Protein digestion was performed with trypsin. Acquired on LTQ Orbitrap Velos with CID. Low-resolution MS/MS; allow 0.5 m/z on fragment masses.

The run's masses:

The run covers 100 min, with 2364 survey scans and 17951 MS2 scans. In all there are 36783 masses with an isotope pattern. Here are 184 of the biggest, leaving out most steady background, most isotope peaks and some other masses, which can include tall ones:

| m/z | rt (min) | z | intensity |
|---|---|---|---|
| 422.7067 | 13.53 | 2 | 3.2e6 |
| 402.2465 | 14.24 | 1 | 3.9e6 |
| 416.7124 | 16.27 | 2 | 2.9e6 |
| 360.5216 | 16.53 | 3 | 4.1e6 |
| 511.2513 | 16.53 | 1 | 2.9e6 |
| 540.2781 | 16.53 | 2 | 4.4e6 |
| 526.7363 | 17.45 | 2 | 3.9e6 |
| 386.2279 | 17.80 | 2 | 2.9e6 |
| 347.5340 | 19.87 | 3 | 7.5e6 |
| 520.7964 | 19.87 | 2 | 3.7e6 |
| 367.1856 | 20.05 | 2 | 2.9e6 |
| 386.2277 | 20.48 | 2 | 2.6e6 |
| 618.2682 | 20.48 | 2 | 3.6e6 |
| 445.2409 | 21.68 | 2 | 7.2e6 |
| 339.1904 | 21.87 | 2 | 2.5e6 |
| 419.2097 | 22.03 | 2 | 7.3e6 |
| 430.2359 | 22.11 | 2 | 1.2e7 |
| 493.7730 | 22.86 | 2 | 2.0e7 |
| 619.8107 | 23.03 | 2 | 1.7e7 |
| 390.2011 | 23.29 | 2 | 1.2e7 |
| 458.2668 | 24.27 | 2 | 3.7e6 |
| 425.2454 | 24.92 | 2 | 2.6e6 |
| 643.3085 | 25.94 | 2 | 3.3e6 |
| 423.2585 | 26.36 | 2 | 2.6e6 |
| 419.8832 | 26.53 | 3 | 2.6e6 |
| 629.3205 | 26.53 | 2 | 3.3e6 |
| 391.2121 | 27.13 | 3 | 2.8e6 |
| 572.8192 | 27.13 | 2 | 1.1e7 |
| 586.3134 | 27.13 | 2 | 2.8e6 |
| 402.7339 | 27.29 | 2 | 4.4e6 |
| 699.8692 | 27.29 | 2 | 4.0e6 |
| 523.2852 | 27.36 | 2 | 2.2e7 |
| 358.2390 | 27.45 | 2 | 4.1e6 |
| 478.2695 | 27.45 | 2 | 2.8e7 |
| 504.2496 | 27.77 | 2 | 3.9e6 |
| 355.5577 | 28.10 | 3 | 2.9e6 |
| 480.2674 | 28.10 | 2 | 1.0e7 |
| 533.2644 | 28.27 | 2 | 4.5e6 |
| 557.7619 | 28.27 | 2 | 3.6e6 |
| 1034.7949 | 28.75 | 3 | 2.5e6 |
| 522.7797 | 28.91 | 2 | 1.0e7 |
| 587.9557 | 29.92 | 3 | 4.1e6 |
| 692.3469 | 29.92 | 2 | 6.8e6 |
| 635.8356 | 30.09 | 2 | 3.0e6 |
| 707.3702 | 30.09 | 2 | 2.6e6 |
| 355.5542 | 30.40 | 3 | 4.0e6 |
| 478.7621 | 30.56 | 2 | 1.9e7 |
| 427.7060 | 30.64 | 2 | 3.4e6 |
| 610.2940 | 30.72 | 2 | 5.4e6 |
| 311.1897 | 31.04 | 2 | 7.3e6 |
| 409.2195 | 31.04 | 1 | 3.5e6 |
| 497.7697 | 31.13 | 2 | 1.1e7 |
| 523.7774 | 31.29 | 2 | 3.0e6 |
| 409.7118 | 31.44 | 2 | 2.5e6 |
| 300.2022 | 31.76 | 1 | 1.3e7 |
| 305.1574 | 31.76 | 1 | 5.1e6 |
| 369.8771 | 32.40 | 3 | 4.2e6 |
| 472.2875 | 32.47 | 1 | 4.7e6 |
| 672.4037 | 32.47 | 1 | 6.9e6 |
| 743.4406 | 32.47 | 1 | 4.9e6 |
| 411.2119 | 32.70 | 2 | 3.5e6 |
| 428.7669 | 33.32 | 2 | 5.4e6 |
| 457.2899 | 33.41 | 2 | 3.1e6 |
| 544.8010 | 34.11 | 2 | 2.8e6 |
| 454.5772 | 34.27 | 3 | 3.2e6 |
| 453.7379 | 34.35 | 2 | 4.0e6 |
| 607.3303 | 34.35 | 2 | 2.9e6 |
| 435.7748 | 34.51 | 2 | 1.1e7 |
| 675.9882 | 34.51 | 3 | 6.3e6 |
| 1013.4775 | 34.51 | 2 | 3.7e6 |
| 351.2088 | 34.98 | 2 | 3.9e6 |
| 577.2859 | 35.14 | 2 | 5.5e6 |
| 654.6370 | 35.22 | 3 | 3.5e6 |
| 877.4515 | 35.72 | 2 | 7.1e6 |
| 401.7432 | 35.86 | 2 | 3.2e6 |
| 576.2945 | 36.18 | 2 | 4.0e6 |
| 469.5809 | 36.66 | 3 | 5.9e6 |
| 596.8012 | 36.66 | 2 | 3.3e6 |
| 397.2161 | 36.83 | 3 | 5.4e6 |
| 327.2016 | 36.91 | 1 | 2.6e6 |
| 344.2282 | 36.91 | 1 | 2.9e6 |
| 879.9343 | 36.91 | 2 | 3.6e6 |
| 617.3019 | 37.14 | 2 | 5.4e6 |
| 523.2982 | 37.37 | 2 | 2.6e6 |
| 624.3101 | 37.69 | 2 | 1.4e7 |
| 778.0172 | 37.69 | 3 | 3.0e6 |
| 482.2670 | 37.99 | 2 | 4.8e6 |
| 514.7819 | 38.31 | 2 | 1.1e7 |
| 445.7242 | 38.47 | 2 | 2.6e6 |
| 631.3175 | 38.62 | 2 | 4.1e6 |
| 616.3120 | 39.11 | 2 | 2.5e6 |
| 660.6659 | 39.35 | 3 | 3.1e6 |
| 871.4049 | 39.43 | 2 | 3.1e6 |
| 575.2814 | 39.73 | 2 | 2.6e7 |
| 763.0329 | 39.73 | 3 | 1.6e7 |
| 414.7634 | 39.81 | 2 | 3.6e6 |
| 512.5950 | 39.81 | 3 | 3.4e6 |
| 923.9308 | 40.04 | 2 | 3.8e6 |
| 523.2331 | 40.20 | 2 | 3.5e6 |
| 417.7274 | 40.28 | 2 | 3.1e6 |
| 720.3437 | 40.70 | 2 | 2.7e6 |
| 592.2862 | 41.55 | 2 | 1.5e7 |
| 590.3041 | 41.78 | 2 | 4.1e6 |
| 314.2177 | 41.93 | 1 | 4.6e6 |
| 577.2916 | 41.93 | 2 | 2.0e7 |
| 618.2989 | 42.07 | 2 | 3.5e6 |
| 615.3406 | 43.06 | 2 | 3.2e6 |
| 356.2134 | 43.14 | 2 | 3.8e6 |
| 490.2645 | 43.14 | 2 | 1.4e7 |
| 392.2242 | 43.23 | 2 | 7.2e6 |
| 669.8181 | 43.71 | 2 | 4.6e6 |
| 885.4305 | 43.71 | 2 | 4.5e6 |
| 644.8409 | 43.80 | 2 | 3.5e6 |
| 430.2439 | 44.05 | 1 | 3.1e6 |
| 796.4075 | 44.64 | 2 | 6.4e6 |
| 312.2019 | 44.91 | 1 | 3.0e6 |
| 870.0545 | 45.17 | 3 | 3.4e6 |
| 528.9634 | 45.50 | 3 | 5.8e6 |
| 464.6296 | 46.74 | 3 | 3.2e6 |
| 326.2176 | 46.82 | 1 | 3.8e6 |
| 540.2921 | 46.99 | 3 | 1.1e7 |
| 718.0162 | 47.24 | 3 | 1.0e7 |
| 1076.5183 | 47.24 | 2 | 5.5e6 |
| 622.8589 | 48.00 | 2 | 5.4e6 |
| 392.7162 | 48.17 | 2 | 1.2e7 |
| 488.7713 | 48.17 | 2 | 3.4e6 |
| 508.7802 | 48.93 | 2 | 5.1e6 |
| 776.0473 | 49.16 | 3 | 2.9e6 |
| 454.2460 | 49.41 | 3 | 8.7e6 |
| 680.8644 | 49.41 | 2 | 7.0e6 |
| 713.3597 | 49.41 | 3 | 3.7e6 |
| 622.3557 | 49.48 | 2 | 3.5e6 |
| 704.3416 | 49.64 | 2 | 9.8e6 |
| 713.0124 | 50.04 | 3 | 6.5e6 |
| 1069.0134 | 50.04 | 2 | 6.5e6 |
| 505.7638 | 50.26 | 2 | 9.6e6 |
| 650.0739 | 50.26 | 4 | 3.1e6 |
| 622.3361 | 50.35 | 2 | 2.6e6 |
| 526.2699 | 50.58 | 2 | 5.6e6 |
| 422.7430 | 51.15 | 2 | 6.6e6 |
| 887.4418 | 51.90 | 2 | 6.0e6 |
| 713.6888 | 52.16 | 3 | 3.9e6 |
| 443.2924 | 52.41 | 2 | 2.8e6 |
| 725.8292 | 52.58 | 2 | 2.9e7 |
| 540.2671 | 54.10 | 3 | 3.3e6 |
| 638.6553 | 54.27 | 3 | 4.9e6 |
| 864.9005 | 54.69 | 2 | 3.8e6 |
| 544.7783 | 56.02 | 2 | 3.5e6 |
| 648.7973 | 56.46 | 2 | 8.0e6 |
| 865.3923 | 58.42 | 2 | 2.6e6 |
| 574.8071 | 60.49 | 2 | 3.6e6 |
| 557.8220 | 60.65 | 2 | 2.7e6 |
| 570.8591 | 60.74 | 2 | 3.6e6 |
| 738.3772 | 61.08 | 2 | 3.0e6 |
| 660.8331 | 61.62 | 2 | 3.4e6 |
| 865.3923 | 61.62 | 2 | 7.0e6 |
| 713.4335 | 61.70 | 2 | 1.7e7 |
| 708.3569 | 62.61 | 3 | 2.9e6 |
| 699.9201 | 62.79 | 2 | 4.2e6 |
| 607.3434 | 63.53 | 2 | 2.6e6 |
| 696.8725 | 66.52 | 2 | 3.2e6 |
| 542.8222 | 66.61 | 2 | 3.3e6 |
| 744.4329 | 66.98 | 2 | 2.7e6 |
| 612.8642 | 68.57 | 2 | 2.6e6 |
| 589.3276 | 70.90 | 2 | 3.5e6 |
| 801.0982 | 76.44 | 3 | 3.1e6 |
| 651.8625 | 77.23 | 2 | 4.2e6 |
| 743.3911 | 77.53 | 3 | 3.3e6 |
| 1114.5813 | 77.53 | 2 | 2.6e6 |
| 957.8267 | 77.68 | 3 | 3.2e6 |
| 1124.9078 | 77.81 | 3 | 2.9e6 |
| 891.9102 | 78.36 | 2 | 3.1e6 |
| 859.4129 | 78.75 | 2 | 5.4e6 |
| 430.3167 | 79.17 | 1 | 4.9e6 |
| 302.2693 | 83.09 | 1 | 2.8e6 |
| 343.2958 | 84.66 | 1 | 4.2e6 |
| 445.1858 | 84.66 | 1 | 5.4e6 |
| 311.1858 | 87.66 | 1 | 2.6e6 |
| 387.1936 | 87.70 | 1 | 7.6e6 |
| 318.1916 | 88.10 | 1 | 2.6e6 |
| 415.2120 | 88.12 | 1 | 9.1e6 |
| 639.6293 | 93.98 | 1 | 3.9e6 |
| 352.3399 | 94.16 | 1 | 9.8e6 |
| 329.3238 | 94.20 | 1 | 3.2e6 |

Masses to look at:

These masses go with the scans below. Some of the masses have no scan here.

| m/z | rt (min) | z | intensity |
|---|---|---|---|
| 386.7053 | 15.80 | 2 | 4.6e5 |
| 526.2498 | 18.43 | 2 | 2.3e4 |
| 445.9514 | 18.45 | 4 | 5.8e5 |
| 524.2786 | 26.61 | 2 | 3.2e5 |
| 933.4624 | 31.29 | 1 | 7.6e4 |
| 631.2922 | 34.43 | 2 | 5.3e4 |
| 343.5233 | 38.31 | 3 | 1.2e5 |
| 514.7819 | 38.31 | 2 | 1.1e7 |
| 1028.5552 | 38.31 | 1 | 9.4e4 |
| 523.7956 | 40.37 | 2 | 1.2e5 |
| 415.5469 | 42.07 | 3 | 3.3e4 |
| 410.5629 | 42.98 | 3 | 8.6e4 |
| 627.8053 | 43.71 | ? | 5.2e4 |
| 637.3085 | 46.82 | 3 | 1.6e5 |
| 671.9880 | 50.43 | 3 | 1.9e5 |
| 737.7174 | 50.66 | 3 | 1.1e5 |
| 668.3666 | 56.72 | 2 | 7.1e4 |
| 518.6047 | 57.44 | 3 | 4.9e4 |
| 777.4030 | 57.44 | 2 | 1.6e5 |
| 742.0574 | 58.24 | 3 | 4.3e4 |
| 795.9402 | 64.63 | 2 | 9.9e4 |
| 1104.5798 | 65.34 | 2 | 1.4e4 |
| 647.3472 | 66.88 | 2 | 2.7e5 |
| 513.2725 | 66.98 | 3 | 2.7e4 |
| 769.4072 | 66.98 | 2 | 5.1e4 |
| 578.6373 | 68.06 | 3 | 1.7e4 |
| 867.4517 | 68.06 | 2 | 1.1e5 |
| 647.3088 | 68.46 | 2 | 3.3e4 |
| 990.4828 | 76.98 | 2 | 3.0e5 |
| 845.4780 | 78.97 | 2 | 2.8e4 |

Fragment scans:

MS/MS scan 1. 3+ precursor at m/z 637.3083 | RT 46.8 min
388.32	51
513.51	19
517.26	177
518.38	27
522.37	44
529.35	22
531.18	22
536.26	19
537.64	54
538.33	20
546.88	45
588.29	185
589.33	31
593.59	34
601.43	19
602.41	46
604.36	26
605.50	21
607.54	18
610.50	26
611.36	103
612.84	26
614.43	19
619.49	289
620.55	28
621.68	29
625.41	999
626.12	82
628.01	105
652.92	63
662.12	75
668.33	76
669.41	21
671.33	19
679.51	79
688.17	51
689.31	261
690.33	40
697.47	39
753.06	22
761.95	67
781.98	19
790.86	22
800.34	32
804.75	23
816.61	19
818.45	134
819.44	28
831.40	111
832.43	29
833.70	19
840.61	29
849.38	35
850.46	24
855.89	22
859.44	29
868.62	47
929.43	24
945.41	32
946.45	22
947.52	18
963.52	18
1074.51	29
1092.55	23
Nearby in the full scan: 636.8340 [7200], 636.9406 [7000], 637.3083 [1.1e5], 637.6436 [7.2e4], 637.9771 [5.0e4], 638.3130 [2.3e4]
Top hit: ETVKDLYNEETAENVR
Probability: 0.99
Marked peaks: y3 = 388.32; y4 = 517.26; y4+i = 518.38; b9^2 = 546.88; y5 = 588.29; y5+i = 589.33; b10^2 = 611.36; y10^2 = 612.84; b6-18 = 668.33; y6 = 689.31; y6+i = 690.33; b12^2 = 697.47; b13^2 = 761.95; y13^2 = 790.86; y7-18 = 800.34; y7 = 818.45; y7+i = 819.44; b7-18 or y14-18^2 = 831.40; b7 = 849.38; b7+i = 850.46; y8-18 = 929.43; b8-18 = 945.41; b8 = 963.52; b9-18 = 1074.51; b9 = 1092.55

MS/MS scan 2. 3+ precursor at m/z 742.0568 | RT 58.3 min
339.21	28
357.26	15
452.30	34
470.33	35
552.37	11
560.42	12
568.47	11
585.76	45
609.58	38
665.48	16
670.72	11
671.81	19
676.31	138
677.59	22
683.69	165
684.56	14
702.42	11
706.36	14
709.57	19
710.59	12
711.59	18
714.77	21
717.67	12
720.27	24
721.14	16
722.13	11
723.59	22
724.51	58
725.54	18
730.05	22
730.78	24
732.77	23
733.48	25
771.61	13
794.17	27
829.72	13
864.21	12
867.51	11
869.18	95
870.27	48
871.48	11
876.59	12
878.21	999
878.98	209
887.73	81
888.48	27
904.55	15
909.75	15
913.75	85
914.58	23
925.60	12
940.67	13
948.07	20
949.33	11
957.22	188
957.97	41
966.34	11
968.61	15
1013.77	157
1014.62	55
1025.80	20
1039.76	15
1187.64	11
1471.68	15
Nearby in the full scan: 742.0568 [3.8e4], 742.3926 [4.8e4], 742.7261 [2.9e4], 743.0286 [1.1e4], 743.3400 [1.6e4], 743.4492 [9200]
Top hit: VVISAPAGNDLPTIVYN[+0.9840]TNHK
Probability: 0.40
Close rivals: VVISAPAGNDLPTIVYNTN[+0.9840]HK 0.40; another sequence or form 0.20
Marked peaks under the best match: b5-18 = 452.30; b5 = 470.33; y19^3 = 676.31; b15^2 = 724.51; y14^2 = 794.17; y16-18^2 = 869.18; y16^2 = 878.21; y17^2 = 913.75; y18-18^2 = 948.07; y18^2 = 957.22; y19^2 = 1013.77

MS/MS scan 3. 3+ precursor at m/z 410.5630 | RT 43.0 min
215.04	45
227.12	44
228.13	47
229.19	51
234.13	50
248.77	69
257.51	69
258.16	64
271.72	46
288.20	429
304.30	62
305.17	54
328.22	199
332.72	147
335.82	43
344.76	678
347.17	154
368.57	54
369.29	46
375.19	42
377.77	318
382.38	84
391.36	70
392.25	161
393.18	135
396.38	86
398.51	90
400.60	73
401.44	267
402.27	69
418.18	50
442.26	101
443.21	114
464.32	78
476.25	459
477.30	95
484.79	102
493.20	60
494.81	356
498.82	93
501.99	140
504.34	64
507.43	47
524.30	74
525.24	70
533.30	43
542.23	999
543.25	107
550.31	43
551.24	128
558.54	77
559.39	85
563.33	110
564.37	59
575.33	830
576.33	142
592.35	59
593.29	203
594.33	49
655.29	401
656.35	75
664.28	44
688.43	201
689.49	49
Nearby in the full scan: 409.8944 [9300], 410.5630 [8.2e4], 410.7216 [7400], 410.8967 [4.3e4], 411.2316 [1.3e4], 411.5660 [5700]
Top hit: QQEGVIVELSK
Probability: 0.70
Close rivals: QQEGVIVEISK 0.25
Marked peaks under the best match: y2 = 234.13; y5^2 = 288.20; b6^2 = 328.22; y6^2 = 344.76; y3 = 347.17; b7^2 = 377.77; b8^2 = 442.26; b4 = 443.21; y4 = 476.25; y4+i = 477.30; b9^2 = 498.82; b5 or b10^2 = 542.23; y10^2 = 551.24; y5 = 575.33; y5+i = 576.33; b6 = 655.29; b6+i = 656.35; y6 = 688.43; y6+i = 689.49

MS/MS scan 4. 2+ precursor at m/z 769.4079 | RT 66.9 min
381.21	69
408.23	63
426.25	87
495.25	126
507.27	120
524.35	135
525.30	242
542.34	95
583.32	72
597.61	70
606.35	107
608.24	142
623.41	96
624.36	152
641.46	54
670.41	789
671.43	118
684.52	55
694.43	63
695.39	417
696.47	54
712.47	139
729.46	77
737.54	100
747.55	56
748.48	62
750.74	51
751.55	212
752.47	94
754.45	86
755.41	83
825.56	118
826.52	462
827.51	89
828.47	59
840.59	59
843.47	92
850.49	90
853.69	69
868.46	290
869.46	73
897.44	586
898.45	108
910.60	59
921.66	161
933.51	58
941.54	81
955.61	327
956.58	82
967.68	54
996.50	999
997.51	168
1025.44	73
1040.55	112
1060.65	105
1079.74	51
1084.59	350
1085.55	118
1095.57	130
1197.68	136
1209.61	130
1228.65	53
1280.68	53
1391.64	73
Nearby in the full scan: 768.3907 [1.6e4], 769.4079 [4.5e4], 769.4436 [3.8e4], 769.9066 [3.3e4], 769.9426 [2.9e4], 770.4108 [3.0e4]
Top hit: GTVANVVMASLNAYK
Probability: 0.98
Marked peaks: y3 = 381.21; b5-17 = 426.25; y4 = 495.25; b6-18 = 524.35; b6-17 = 525.30; b6 = 542.34; y5 = 608.24; b7-18 = 623.41; b7-17 = 624.36; b7 = 641.46; y6 = 695.39; y6+i = 696.47; y7-18 = 748.48; b8-18 = 754.45; b9 = 843.47; y8 = 897.44; y8+i = 898.45; y9 = 996.50; y9+i = 997.51; b11-18 = 1025.44; y10 = 1095.57; y11 = 1209.61; b13 = 1228.65; y12 = 1280.68; b14 = 1391.64

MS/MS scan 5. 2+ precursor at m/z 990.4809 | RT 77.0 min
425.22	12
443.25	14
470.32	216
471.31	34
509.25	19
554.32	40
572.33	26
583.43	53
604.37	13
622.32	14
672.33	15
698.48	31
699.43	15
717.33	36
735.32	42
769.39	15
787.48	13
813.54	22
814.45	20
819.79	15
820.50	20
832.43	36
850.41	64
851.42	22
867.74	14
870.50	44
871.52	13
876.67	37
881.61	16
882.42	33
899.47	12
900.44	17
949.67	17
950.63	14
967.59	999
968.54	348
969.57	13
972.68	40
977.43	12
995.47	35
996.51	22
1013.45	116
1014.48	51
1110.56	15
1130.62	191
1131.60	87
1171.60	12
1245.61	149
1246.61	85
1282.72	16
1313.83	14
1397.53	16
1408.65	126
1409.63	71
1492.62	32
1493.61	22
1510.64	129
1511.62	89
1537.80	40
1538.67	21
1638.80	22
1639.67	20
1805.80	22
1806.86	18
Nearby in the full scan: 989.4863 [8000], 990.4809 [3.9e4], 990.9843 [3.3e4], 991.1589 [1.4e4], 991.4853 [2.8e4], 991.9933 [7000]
Top hit: DLLTEYDYPGDDIPVVR
Probability: 0.99
Marked peaks: b4-18 = 425.22; b4 = 443.25; y4 = 470.32; y4+i = 471.31; b5-18 = 554.32; b5 = 572.33; y5 = 583.43; y6 = 698.48; y6+i = 699.43; b6-18 = 717.33; b6 = 735.32; y7 = 813.54; b7-18 = 832.43; b7 = 850.41; b7+i = 851.42; y8 = 870.50; y8+i = 871.52; y15^2 = 876.67; y9 = 967.59; y9+i = 968.54; b8-18 = 995.47; b8-18+i = 996.51; b8 = 1013.45; b8+i = 1014.48; y10 = 1130.62; y10+i = 1131.60; y11 = 1245.61; y11+i = 1246.61; y12 = 1408.65; y12+i = 1409.63; b13-18 = 1492.62; b13-18+i = 1493.61; b13 = 1510.64; b13+i = 1511.62; y13 = 1537.80; y13+i = 1538.67; y14 = 1638.80; y14+i = 1639.67; b16 = 1805.80; b16+i = 1806.86

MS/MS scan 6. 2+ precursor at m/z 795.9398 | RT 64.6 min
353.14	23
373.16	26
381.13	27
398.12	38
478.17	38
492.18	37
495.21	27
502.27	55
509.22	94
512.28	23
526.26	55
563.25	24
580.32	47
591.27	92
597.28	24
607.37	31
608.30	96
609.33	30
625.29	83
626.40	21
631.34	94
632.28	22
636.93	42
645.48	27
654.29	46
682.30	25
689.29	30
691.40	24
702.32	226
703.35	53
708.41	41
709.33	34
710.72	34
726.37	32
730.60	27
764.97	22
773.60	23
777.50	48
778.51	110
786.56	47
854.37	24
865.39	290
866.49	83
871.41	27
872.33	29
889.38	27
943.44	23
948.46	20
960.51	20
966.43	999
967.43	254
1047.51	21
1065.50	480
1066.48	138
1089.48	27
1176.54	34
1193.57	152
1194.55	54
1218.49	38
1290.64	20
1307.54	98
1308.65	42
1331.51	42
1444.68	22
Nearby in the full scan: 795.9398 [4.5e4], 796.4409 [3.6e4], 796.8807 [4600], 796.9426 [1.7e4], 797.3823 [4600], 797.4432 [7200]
Top hit: LGLNQVTYAEEILK
Probability: 0.99
Marked peaks: y3 = 373.16; b4-17 = 381.13; b4 = 398.12; y4 = 502.27; b5-17 = 509.22; b5 = 526.26; b6-18 = 607.37; b6-17 = 608.30; b6-17+i = 609.33; b6 = 625.29; b6+i = 626.40; y5 = 631.34; y5+i = 632.28; y11^2 = 654.29; y6 = 702.32; y6+i = 703.35; b7-18 = 708.41; b7 = 726.37; y7 = 865.39; y7+i = 866.49; b8-18 = 871.41; b8-17 = 872.33; b8 = 889.38; b9-17 = 943.44; y8-18 = 948.46; b9 = 960.51; y8 = 966.43; y8+i = 967.43; y9-18 = 1047.51; y9 = 1065.50; y9+i = 1066.48; b10 = 1089.48; y10-17 = 1176.54; y10 = 1193.57; y10+i = 1194.55; b11 = 1218.49; y11-17 = 1290.64; y11 = 1307.54; y11+i = 1308.65; b12 = 1331.51; b13 = 1444.68

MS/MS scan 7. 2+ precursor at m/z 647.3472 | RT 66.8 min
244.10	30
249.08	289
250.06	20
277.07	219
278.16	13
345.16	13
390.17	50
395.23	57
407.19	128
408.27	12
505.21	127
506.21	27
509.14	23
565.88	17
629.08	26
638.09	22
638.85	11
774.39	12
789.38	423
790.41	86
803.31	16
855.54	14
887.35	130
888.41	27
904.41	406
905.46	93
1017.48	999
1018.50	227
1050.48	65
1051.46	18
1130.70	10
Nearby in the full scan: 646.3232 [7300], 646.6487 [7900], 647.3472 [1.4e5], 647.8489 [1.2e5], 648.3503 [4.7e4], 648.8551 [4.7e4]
Top hit: YIIDPWVYPK
Probability: 0.99
Marked peaks: y2 = 244.10; a2 = 249.08; b2 = 277.07; y6^2 = 395.23; y3 = 407.19; y3+i = 408.27; b4 = 505.21; y4 = 506.21; y8^2 = 509.14; y6 = 789.38; y6+i = 790.41; b7 or y7-17 = 887.35; y7 = 904.41; y7+i = 905.46; y8 = 1017.48; y8+i = 1018.50; b8 = 1050.48; b8+i = 1051.46

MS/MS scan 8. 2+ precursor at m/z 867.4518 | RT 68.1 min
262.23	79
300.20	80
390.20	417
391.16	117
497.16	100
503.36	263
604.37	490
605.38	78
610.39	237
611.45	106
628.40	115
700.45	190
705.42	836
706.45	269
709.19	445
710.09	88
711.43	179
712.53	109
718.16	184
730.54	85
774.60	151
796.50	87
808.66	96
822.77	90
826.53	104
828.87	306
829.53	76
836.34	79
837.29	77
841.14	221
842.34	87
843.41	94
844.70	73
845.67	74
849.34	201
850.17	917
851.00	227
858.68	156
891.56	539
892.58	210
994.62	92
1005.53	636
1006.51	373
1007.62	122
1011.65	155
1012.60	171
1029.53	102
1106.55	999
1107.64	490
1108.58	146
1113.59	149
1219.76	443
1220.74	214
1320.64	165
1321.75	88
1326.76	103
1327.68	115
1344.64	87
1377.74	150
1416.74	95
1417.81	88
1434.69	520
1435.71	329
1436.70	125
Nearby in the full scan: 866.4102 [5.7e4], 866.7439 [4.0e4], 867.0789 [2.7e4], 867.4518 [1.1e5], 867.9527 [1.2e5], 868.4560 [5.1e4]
Top hit: WLGGTLTNWTTIQSR
Probability: 0.99
Marked peaks: y2 = 262.23; b2 = 300.20; y3 = 390.20; y3+i = 391.16; y4 = 503.36; y5 = 604.37; y5+i = 605.38; b6-18 = 610.39; b6-18+i = 611.45; b6 = 628.40; y6 = 705.42; y6+i = 706.45; b7-18 = 711.43; y13^2 = 718.16; y14^2 = 774.60; b8-17 = 826.53; b8 = 843.41; p-18^2 = 858.68; y7 = 891.56; y7+i = 892.58; y8 = 1005.53; y8+i = 1006.51; b9-17 = 1012.60; b9 = 1029.53; y9 = 1106.55; y9+i = 1107.64; b10-17 = 1113.59; y10 = 1219.76; y10+i = 1220.74; y11 = 1320.64; y11+i = 1321.75; b12-18 = 1326.76; b12-17 = 1327.68; b12 = 1344.64; y12 = 1377.74; y13-18 = 1416.74; y13-18+i = 1417.81; y13 = 1434.69; y13+i = 1435.71

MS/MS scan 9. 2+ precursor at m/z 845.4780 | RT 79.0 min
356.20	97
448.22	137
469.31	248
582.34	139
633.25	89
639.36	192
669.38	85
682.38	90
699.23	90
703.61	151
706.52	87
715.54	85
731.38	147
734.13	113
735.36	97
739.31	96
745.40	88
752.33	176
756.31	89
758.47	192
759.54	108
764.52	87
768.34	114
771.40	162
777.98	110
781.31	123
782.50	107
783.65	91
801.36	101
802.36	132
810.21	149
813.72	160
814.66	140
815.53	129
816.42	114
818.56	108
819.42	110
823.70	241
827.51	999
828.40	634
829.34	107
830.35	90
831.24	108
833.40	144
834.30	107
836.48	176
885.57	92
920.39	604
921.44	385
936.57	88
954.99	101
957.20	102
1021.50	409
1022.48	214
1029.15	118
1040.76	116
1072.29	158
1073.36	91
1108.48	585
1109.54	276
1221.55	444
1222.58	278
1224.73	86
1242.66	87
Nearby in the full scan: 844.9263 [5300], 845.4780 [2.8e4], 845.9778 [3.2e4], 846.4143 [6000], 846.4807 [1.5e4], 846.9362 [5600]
Top hit: EILIISTPFDLPGFK
Probability: 0.95
Marked peaks: b3 = 356.20; y4 = 448.22; b4 = 469.31; b5 = 582.34; b6 = 669.38; b7-18 = 752.33; p-18^2 = 836.48; y8 = 920.39; y8+i = 921.44; y9 = 1021.50; y9+i = 1022.48; y10 = 1108.48; y10+i = 1109.54; y11 = 1221.55; y11+i = 1222.58; b11-18 = 1224.73; b11 = 1242.66

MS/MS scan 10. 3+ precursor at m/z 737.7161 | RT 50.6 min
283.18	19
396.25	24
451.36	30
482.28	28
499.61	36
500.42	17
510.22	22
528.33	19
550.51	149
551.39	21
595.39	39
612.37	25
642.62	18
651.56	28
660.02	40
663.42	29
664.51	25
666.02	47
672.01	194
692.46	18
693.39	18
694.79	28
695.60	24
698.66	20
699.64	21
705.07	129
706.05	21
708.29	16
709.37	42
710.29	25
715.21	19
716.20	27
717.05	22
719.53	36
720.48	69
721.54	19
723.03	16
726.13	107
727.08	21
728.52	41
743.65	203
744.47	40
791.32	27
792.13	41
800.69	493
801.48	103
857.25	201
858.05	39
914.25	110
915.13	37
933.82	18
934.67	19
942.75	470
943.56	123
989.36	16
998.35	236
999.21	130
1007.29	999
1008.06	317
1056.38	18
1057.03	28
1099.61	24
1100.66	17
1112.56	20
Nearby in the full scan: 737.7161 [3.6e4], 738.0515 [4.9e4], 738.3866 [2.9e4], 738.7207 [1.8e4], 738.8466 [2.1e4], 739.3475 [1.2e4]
Top hit: VVEGNLNPSSDTPTHLVLYR
Probability: 0.99
Marked peaks: b5-17 = 482.28; y4 or y9^2 = 550.51; b6 = 612.37; y11^2 = 651.56; y5 = 663.42; y18^3 = 672.01; y12^2 = 694.79; y19^3 = 705.07; b7-17 = 709.37; b7-17+i = 710.29; b7 = 726.13; b7+i = 727.08; y13^2 = 743.65; y14^2 or y6 = 800.69; y15^2 = 857.25; y16^2 = 914.25; y17^2 = 942.75; y18^2 = 1007.29; y9 = 1099.61; y9+i = 1100.66; b11 = 1112.56

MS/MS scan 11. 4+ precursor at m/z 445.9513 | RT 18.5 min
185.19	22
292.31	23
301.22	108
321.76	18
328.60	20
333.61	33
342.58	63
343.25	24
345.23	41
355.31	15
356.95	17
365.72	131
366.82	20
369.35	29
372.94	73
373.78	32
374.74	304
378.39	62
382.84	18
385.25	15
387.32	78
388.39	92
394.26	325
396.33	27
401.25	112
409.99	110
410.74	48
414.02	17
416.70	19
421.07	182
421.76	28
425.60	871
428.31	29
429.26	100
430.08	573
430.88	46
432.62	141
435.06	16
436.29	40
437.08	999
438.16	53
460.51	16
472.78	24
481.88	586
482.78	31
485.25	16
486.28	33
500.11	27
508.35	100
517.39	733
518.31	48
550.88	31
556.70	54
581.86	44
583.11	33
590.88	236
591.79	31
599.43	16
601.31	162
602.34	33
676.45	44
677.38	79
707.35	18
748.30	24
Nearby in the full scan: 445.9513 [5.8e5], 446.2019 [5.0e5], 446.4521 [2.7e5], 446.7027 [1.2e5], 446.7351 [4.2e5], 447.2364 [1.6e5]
Top hit: unassigned

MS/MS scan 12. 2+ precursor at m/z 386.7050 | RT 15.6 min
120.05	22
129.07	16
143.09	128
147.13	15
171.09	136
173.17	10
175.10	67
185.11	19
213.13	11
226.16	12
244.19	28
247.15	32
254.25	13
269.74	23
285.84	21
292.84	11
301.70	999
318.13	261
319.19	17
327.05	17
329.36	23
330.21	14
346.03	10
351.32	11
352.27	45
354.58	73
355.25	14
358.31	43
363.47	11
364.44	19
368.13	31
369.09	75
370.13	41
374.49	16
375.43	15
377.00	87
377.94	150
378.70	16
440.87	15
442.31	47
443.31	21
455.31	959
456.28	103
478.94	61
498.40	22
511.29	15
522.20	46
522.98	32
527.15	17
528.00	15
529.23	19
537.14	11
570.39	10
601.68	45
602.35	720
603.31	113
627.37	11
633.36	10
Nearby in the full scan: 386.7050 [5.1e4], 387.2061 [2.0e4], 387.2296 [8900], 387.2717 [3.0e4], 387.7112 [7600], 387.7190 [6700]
Top hit: GLM[+15.9949]PNPK
Probability: 0.85
Close rivals: another sequence or form 0.15
Marked peaks: a2 = 143.09; b2 = 171.09; y2 = 244.19; y5^2 = 301.70; b3 = 318.13; p-18^2 = 377.94; y4 = 455.31; y4+i = 456.28; y5 = 602.35; y5+i = 603.31

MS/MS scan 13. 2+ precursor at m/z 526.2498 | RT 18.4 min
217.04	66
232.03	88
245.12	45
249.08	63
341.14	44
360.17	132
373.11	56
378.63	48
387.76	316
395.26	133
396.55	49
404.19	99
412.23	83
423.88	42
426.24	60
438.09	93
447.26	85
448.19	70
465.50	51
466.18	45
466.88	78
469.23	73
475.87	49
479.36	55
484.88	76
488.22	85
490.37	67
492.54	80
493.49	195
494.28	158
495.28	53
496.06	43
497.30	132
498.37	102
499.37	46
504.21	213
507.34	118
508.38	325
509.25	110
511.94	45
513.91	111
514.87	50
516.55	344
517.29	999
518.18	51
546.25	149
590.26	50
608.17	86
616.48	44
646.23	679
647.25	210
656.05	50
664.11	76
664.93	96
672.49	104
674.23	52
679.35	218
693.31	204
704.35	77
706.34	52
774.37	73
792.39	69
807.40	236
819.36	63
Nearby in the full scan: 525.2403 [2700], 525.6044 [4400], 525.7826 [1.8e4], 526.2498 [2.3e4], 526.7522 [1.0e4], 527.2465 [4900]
Top hit: unidentified

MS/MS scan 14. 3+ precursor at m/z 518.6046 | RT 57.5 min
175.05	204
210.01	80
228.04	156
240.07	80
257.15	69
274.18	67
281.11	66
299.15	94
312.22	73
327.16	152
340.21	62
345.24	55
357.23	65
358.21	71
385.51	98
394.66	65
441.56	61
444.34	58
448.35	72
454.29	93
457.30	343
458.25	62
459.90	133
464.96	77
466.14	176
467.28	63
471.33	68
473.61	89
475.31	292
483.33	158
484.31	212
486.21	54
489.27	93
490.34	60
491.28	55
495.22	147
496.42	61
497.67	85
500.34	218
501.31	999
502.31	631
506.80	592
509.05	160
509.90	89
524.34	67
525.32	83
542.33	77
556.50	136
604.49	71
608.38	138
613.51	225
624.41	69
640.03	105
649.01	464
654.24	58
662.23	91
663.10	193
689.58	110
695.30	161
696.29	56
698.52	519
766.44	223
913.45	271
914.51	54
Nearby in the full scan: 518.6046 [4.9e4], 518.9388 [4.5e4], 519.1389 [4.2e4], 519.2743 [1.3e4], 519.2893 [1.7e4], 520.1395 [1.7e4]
Relative to scan 4, the neutral mass is about 15.99 Da heavier. Shared peaks include that scan's b6, y4, y5 and y6. Moved by the same mass: that scan's y8 to 913.45.
Top hit: GTVANVVM[+15.9949]ASLNAYK
Probability: 0.99
Marked peaks: b3-18 = 240.07; b8^2 = 394.66; y8^2 = 457.30; b10^2 = 473.61; y4 = 495.22; y9^2 = 506.80; b6-18 = 524.34; b6-17 = 525.32; b6 = 542.33; y10^2 = 556.50; y5 = 608.38; y11^2 = 613.51; y12-18^2 = 640.03; y12^2 = 649.01; y6 = 695.30; y6+i = 696.29; y13^2 = 698.52; y7 = 766.44; y8 = 913.45; y8+i = 914.51

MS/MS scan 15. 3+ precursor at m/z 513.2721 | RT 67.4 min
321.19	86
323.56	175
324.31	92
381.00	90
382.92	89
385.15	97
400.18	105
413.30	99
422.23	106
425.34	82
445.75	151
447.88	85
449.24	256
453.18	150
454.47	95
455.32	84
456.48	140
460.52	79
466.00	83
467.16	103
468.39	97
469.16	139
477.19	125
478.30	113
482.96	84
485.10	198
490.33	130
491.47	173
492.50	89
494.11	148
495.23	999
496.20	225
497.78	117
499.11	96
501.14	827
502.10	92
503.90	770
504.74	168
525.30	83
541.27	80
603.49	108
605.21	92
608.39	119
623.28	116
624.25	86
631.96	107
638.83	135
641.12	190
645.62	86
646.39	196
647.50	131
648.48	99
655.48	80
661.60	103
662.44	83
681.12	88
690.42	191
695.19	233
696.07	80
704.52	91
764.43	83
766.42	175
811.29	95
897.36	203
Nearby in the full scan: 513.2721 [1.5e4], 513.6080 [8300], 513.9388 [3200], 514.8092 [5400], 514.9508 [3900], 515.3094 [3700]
Same neutral mass as scan 4, at another charge. The peaks in common include that scan's y3, y4, y5, y6 and y8.
Top hit: GTVANVVMASLNAYK
Probability: 0.99
Marked peaks: b7^2 = 321.19; y3 = 381.00; b9^2 = 422.23; y8^2 = 449.24; y4 = 495.23; y4+i = 496.20; y5 = 608.39; y12^2 or b7 = 641.12; y13^2 = 690.42; y6 = 695.19; y6+i = 696.07; y7 = 766.42; y8 = 897.36

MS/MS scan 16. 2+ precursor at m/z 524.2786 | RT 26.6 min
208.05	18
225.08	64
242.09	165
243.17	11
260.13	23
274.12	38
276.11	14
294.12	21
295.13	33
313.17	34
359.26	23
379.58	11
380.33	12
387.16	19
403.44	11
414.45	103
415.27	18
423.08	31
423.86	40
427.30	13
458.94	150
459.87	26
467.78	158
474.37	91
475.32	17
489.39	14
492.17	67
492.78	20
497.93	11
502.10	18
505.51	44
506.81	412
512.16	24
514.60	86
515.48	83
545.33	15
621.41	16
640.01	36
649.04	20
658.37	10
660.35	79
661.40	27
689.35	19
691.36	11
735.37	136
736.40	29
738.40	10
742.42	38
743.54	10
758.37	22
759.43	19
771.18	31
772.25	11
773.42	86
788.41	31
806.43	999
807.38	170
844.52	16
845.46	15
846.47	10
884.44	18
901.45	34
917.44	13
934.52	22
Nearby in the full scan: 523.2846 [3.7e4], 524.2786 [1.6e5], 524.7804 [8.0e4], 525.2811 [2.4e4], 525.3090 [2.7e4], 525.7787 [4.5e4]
Top hit: IQANM[+15.9949]DVIK
Probability: 0.99
Marked peaks: b2-17 = 225.08; b2 = 242.09; y2 = 260.13; b3-18 = 295.13; b3 = 313.17; y3 = 359.26; y8-18^2 = 458.94; y8^2 = 467.78; y4 = 474.37; y4+i = 475.32; y6 = 735.37; y6+i = 736.40; y7 = 806.43; y7+i = 807.38; b8 = 901.45; y8 = 934.52

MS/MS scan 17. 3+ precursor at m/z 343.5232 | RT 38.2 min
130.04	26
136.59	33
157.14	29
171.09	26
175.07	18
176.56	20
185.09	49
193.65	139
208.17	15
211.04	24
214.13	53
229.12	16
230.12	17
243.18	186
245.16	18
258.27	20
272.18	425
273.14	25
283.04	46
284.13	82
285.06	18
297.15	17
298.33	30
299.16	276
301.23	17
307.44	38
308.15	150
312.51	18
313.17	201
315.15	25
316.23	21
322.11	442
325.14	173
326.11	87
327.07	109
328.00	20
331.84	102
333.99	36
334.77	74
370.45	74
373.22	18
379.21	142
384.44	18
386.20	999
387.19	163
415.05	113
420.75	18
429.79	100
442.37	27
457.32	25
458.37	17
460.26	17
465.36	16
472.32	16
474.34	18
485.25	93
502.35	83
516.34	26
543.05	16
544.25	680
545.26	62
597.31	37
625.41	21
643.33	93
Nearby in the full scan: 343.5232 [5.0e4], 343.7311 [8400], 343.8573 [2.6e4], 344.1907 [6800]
Top hit: VAIMEVNPR
Probability: 0.99
Marked peaks: y2^2 = 136.59; b2 = 171.09; y3^2 = 193.65; y4^2 = 243.18; y2 = 272.18; b3 = 284.13; y5-17^2 or y5-18^2 = 299.16; y5^2 = 308.15; b6-18^2 = 313.17; b6^2 = 322.11; b7^2 = 379.21; y3 = 386.20; y3+i = 387.19; y7^2 = 429.79; y4 = 485.25; b5 = 544.25; b5+i = 545.26; y5-17 = 597.31; b6 = 643.33

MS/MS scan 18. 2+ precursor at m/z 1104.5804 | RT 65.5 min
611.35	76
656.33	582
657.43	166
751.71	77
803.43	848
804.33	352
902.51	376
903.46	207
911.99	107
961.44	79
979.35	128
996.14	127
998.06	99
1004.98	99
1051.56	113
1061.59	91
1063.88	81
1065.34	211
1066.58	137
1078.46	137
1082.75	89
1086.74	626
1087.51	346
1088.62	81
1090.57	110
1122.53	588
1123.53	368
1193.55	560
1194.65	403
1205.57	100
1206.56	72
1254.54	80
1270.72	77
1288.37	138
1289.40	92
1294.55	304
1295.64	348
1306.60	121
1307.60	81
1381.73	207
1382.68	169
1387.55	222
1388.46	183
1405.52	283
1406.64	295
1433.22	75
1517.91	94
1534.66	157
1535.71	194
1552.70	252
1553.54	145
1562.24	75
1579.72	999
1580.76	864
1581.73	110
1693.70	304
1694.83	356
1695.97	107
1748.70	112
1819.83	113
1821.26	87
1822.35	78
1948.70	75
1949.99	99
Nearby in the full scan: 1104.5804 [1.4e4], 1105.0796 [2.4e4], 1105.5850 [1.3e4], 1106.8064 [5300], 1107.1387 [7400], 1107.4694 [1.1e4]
Top hit: SISVQNPTSTAGYVFPVAELK
Probability: 0.99
Marked peaks: b6-18 = 611.35; y6 = 656.33; y6+i = 657.43; y7 = 803.43; y7+i = 804.33; y8 = 902.51; y8+i = 903.46; y18^2 = 961.44; y9 = 1065.34; y10 = 1122.53; y10+i = 1123.53; y11 = 1193.55; y11+i = 1194.65; y12 = 1294.55; b13 = 1306.60; b13+i = 1307.60; y13 = 1381.73; y13+i = 1382.68; b14-18 = 1387.55; b14-18+i = 1388.46; b14 = 1405.52; b14+i = 1406.64; b15-18 = 1534.66; b15-17 = 1535.71; b15 = 1552.70; b15+i = 1553.54; y15 = 1579.72; y15+i = 1580.76; y16 = 1693.70; y16+i = 1694.83; b17 = 1748.70; b18 = 1819.83; b19 = 1948.70

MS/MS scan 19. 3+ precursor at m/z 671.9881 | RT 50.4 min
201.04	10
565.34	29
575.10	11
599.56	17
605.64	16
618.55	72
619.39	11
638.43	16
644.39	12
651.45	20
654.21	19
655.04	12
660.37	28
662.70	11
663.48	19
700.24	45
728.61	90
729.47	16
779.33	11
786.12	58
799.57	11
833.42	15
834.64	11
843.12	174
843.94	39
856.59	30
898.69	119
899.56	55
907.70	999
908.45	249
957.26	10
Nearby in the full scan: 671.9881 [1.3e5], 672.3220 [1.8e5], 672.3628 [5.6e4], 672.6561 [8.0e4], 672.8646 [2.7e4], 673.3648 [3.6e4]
Top hit: TVENDGYSAVQLGFDDKR
Probability: 0.90
Marked peaks: y11^2 = 618.55; y12^2 = 700.24; y13^2 = 728.61; y14^2 = 786.12; y15^2 = 843.12; b16^2 = 856.59; y16-18^2 = 898.69; y16^2 = 907.70

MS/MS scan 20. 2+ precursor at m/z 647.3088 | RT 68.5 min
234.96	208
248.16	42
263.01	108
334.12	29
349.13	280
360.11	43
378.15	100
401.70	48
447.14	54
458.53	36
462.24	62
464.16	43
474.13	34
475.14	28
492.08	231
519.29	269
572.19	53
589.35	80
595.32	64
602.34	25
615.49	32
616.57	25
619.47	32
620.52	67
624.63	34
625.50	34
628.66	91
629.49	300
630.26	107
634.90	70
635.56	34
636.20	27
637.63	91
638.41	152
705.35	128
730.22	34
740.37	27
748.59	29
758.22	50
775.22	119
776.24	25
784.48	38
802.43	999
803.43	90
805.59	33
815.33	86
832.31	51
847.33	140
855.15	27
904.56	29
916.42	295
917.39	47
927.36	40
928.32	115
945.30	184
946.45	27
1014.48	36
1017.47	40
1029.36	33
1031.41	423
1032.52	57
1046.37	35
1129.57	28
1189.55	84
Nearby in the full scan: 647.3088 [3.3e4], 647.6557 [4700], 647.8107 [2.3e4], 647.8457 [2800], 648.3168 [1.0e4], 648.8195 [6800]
Top hit: DFDNPWGLTTK
Probability: 0.99
Marked peaks: a2 = 234.96; y2 = 248.16; b2 = 263.01; y3 = 349.13; b3-18 = 360.11; b3 = 378.15; y7^2 = 401.70; y4 = 462.24; a4 = 464.16; b4-18 = 474.13; b4 = 492.08; y5 = 519.29; b5-17 = 572.19; p-18^2 = 638.41; y6 = 705.35; b6-17 = 758.22; b6 = 775.22; b6+i = 776.24; y7 = 802.43; y7+i = 803.43; b7-17 = 815.33; b7 = 832.31; y8 = 916.42; b8-18 = 927.36; b8-17 = 928.32; b8 = 945.30; b8+i = 946.45; y9-17 = 1014.48; b9-17 = 1029.36; y9 = 1031.41; y9+i = 1032.52; b9 = 1046.37; b10-18 = 1129.57

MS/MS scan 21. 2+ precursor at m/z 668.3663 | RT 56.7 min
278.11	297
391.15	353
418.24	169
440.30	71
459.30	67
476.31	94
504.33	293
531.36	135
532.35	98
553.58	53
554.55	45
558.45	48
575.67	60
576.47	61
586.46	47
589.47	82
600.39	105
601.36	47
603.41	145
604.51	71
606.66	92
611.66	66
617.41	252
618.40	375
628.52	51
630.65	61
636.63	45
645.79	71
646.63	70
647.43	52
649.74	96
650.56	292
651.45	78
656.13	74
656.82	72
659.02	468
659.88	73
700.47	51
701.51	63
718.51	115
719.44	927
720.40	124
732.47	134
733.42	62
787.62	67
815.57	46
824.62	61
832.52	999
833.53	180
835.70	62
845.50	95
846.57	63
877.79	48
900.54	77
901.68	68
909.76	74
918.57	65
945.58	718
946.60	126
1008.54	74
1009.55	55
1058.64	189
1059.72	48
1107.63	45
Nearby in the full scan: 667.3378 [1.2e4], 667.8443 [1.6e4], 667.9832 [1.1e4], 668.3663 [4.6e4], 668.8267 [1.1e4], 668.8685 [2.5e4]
Top hit: YNIIITSIENR
Probability: 0.99
Marked peaks: b2 = 278.11; b3 = 391.15; y3 = 418.24; a4 = 476.31; b4 = 504.33; y4 = 531.36; b5-17 or y5-18 = 600.39; b5 = 617.41; y5 = 618.40; p-18^2 = 659.02; b6-18 = 700.47; b6 = 718.51; y6 = 719.44; y6+i = 720.40; b7-18 = 787.62; y7 = 832.52; y7+i = 833.53; b8-18 = 900.54; b8 = 918.57; y8 = 945.58; y8+i = 946.60; y9 = 1058.64; y9+i = 1059.72

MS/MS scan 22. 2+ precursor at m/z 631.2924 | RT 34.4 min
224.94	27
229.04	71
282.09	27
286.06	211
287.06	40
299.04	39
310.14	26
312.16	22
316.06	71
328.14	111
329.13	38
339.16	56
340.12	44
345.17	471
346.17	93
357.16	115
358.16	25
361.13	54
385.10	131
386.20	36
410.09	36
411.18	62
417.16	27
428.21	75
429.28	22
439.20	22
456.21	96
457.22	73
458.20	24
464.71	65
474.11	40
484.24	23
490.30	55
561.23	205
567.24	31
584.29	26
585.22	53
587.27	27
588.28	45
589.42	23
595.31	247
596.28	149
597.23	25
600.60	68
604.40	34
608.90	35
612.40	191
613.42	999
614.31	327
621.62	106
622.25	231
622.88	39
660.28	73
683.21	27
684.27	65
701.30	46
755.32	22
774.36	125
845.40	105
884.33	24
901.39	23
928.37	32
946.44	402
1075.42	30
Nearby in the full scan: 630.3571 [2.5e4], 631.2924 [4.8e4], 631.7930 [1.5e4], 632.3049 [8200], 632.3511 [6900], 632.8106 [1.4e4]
Top hit: WETANVAEGER
Probability: 0.99
Marked peaks: y2-18 = 286.06; b2 = 316.06; y3 = 361.13; b3 = 417.16; y4 = 490.30; y5 = 561.23; b5-18 = 584.29; b5-17 = 585.22; p-18^2 = 622.25; y6 = 660.28; b6-18 = 683.21; b6-17 = 684.27; b6 = 701.30; b7-17 = 755.32; y7 = 774.36; y8 = 845.40; b8-17 = 884.33; b8 = 901.39; y9-18 = 928.37; y9 = 946.44; y10 = 1075.42

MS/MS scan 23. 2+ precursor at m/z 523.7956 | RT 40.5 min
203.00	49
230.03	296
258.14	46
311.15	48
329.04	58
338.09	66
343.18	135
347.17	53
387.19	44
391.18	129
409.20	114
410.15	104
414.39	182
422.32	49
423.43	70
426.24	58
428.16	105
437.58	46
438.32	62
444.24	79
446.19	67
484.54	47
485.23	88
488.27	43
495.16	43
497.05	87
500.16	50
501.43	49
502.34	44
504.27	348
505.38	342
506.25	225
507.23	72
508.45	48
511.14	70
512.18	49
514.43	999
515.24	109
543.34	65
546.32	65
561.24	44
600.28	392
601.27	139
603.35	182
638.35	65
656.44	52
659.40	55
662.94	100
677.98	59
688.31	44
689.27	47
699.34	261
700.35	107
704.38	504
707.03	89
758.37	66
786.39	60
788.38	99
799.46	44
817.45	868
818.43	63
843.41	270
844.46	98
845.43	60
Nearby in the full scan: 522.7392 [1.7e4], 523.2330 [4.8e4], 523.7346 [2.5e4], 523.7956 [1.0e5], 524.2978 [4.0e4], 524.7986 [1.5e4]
Top hit: TQLTVLTDR
Probability: 0.99
Marked peaks: b2 = 230.03; b3 = 343.18; y3 = 391.18; y7^2 = 409.20; b4-18 = 426.24; b4 = 444.24; y4 = 504.27; p-18^2 = 514.43; b5 = 543.34; y5 = 603.35; b6-18 = 638.35; b6 = 656.44; y6 = 704.38; y7-18 = 799.46; y7 = 817.45; y7+i = 818.43

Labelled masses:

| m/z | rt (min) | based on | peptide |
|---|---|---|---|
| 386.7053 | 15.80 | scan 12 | GLM[+15.9949]PNPK |
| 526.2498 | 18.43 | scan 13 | no label |
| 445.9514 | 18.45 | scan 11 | no label |
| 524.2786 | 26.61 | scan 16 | IQANM[+15.9949]DVIK |
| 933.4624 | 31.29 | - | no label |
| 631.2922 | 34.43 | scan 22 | WETANVAEGER |
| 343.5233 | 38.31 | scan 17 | VAIMEVNPR |
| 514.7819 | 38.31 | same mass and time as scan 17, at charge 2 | VAIMEVNPR |
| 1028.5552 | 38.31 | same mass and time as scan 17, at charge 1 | VAIMEVNPR |
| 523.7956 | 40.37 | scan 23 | TQLTVLTDR |
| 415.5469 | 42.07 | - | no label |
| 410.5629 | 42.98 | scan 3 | QQEGVIVELSK (I or L uncertain) |
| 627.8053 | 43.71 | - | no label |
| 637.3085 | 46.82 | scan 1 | ETVKDLYNEETAENVR |
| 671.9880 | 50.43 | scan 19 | TVENDGYSAVQLGFDDKR |
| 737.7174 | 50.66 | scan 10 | VVEGNLNPSSDTPTHLVLYR |
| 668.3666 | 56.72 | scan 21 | YNIIITSIENR |
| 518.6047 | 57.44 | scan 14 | GTVANVVM[+15.9949]ASLNAYK |
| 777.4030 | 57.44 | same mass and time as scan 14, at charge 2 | GTVANVVM[+15.9949]ASLNAYK |
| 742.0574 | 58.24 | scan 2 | VVISAPAGNDLPTIVYN[+0.9840]TNHK (only a guess) |
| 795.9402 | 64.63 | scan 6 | LGLNQVTYAEEILK |
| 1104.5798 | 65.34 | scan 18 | SISVQNPTSTAGYVFPVAELK |
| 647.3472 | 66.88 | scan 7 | YIIDPWVYPK |
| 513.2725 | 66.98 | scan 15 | GTVANVVMASLNAYK |
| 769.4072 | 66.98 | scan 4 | GTVANVVMASLNAYK |
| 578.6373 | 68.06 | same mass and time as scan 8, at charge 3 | WLGGTLTNWTTIQSR |
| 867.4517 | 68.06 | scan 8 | WLGGTLTNWTTIQSR |
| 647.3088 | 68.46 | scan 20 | DFDNPWGLTTK |
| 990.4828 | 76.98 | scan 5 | DLLTEYDYPGDDIPVVR |
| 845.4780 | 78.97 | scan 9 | EILIISTPFDLPGFK |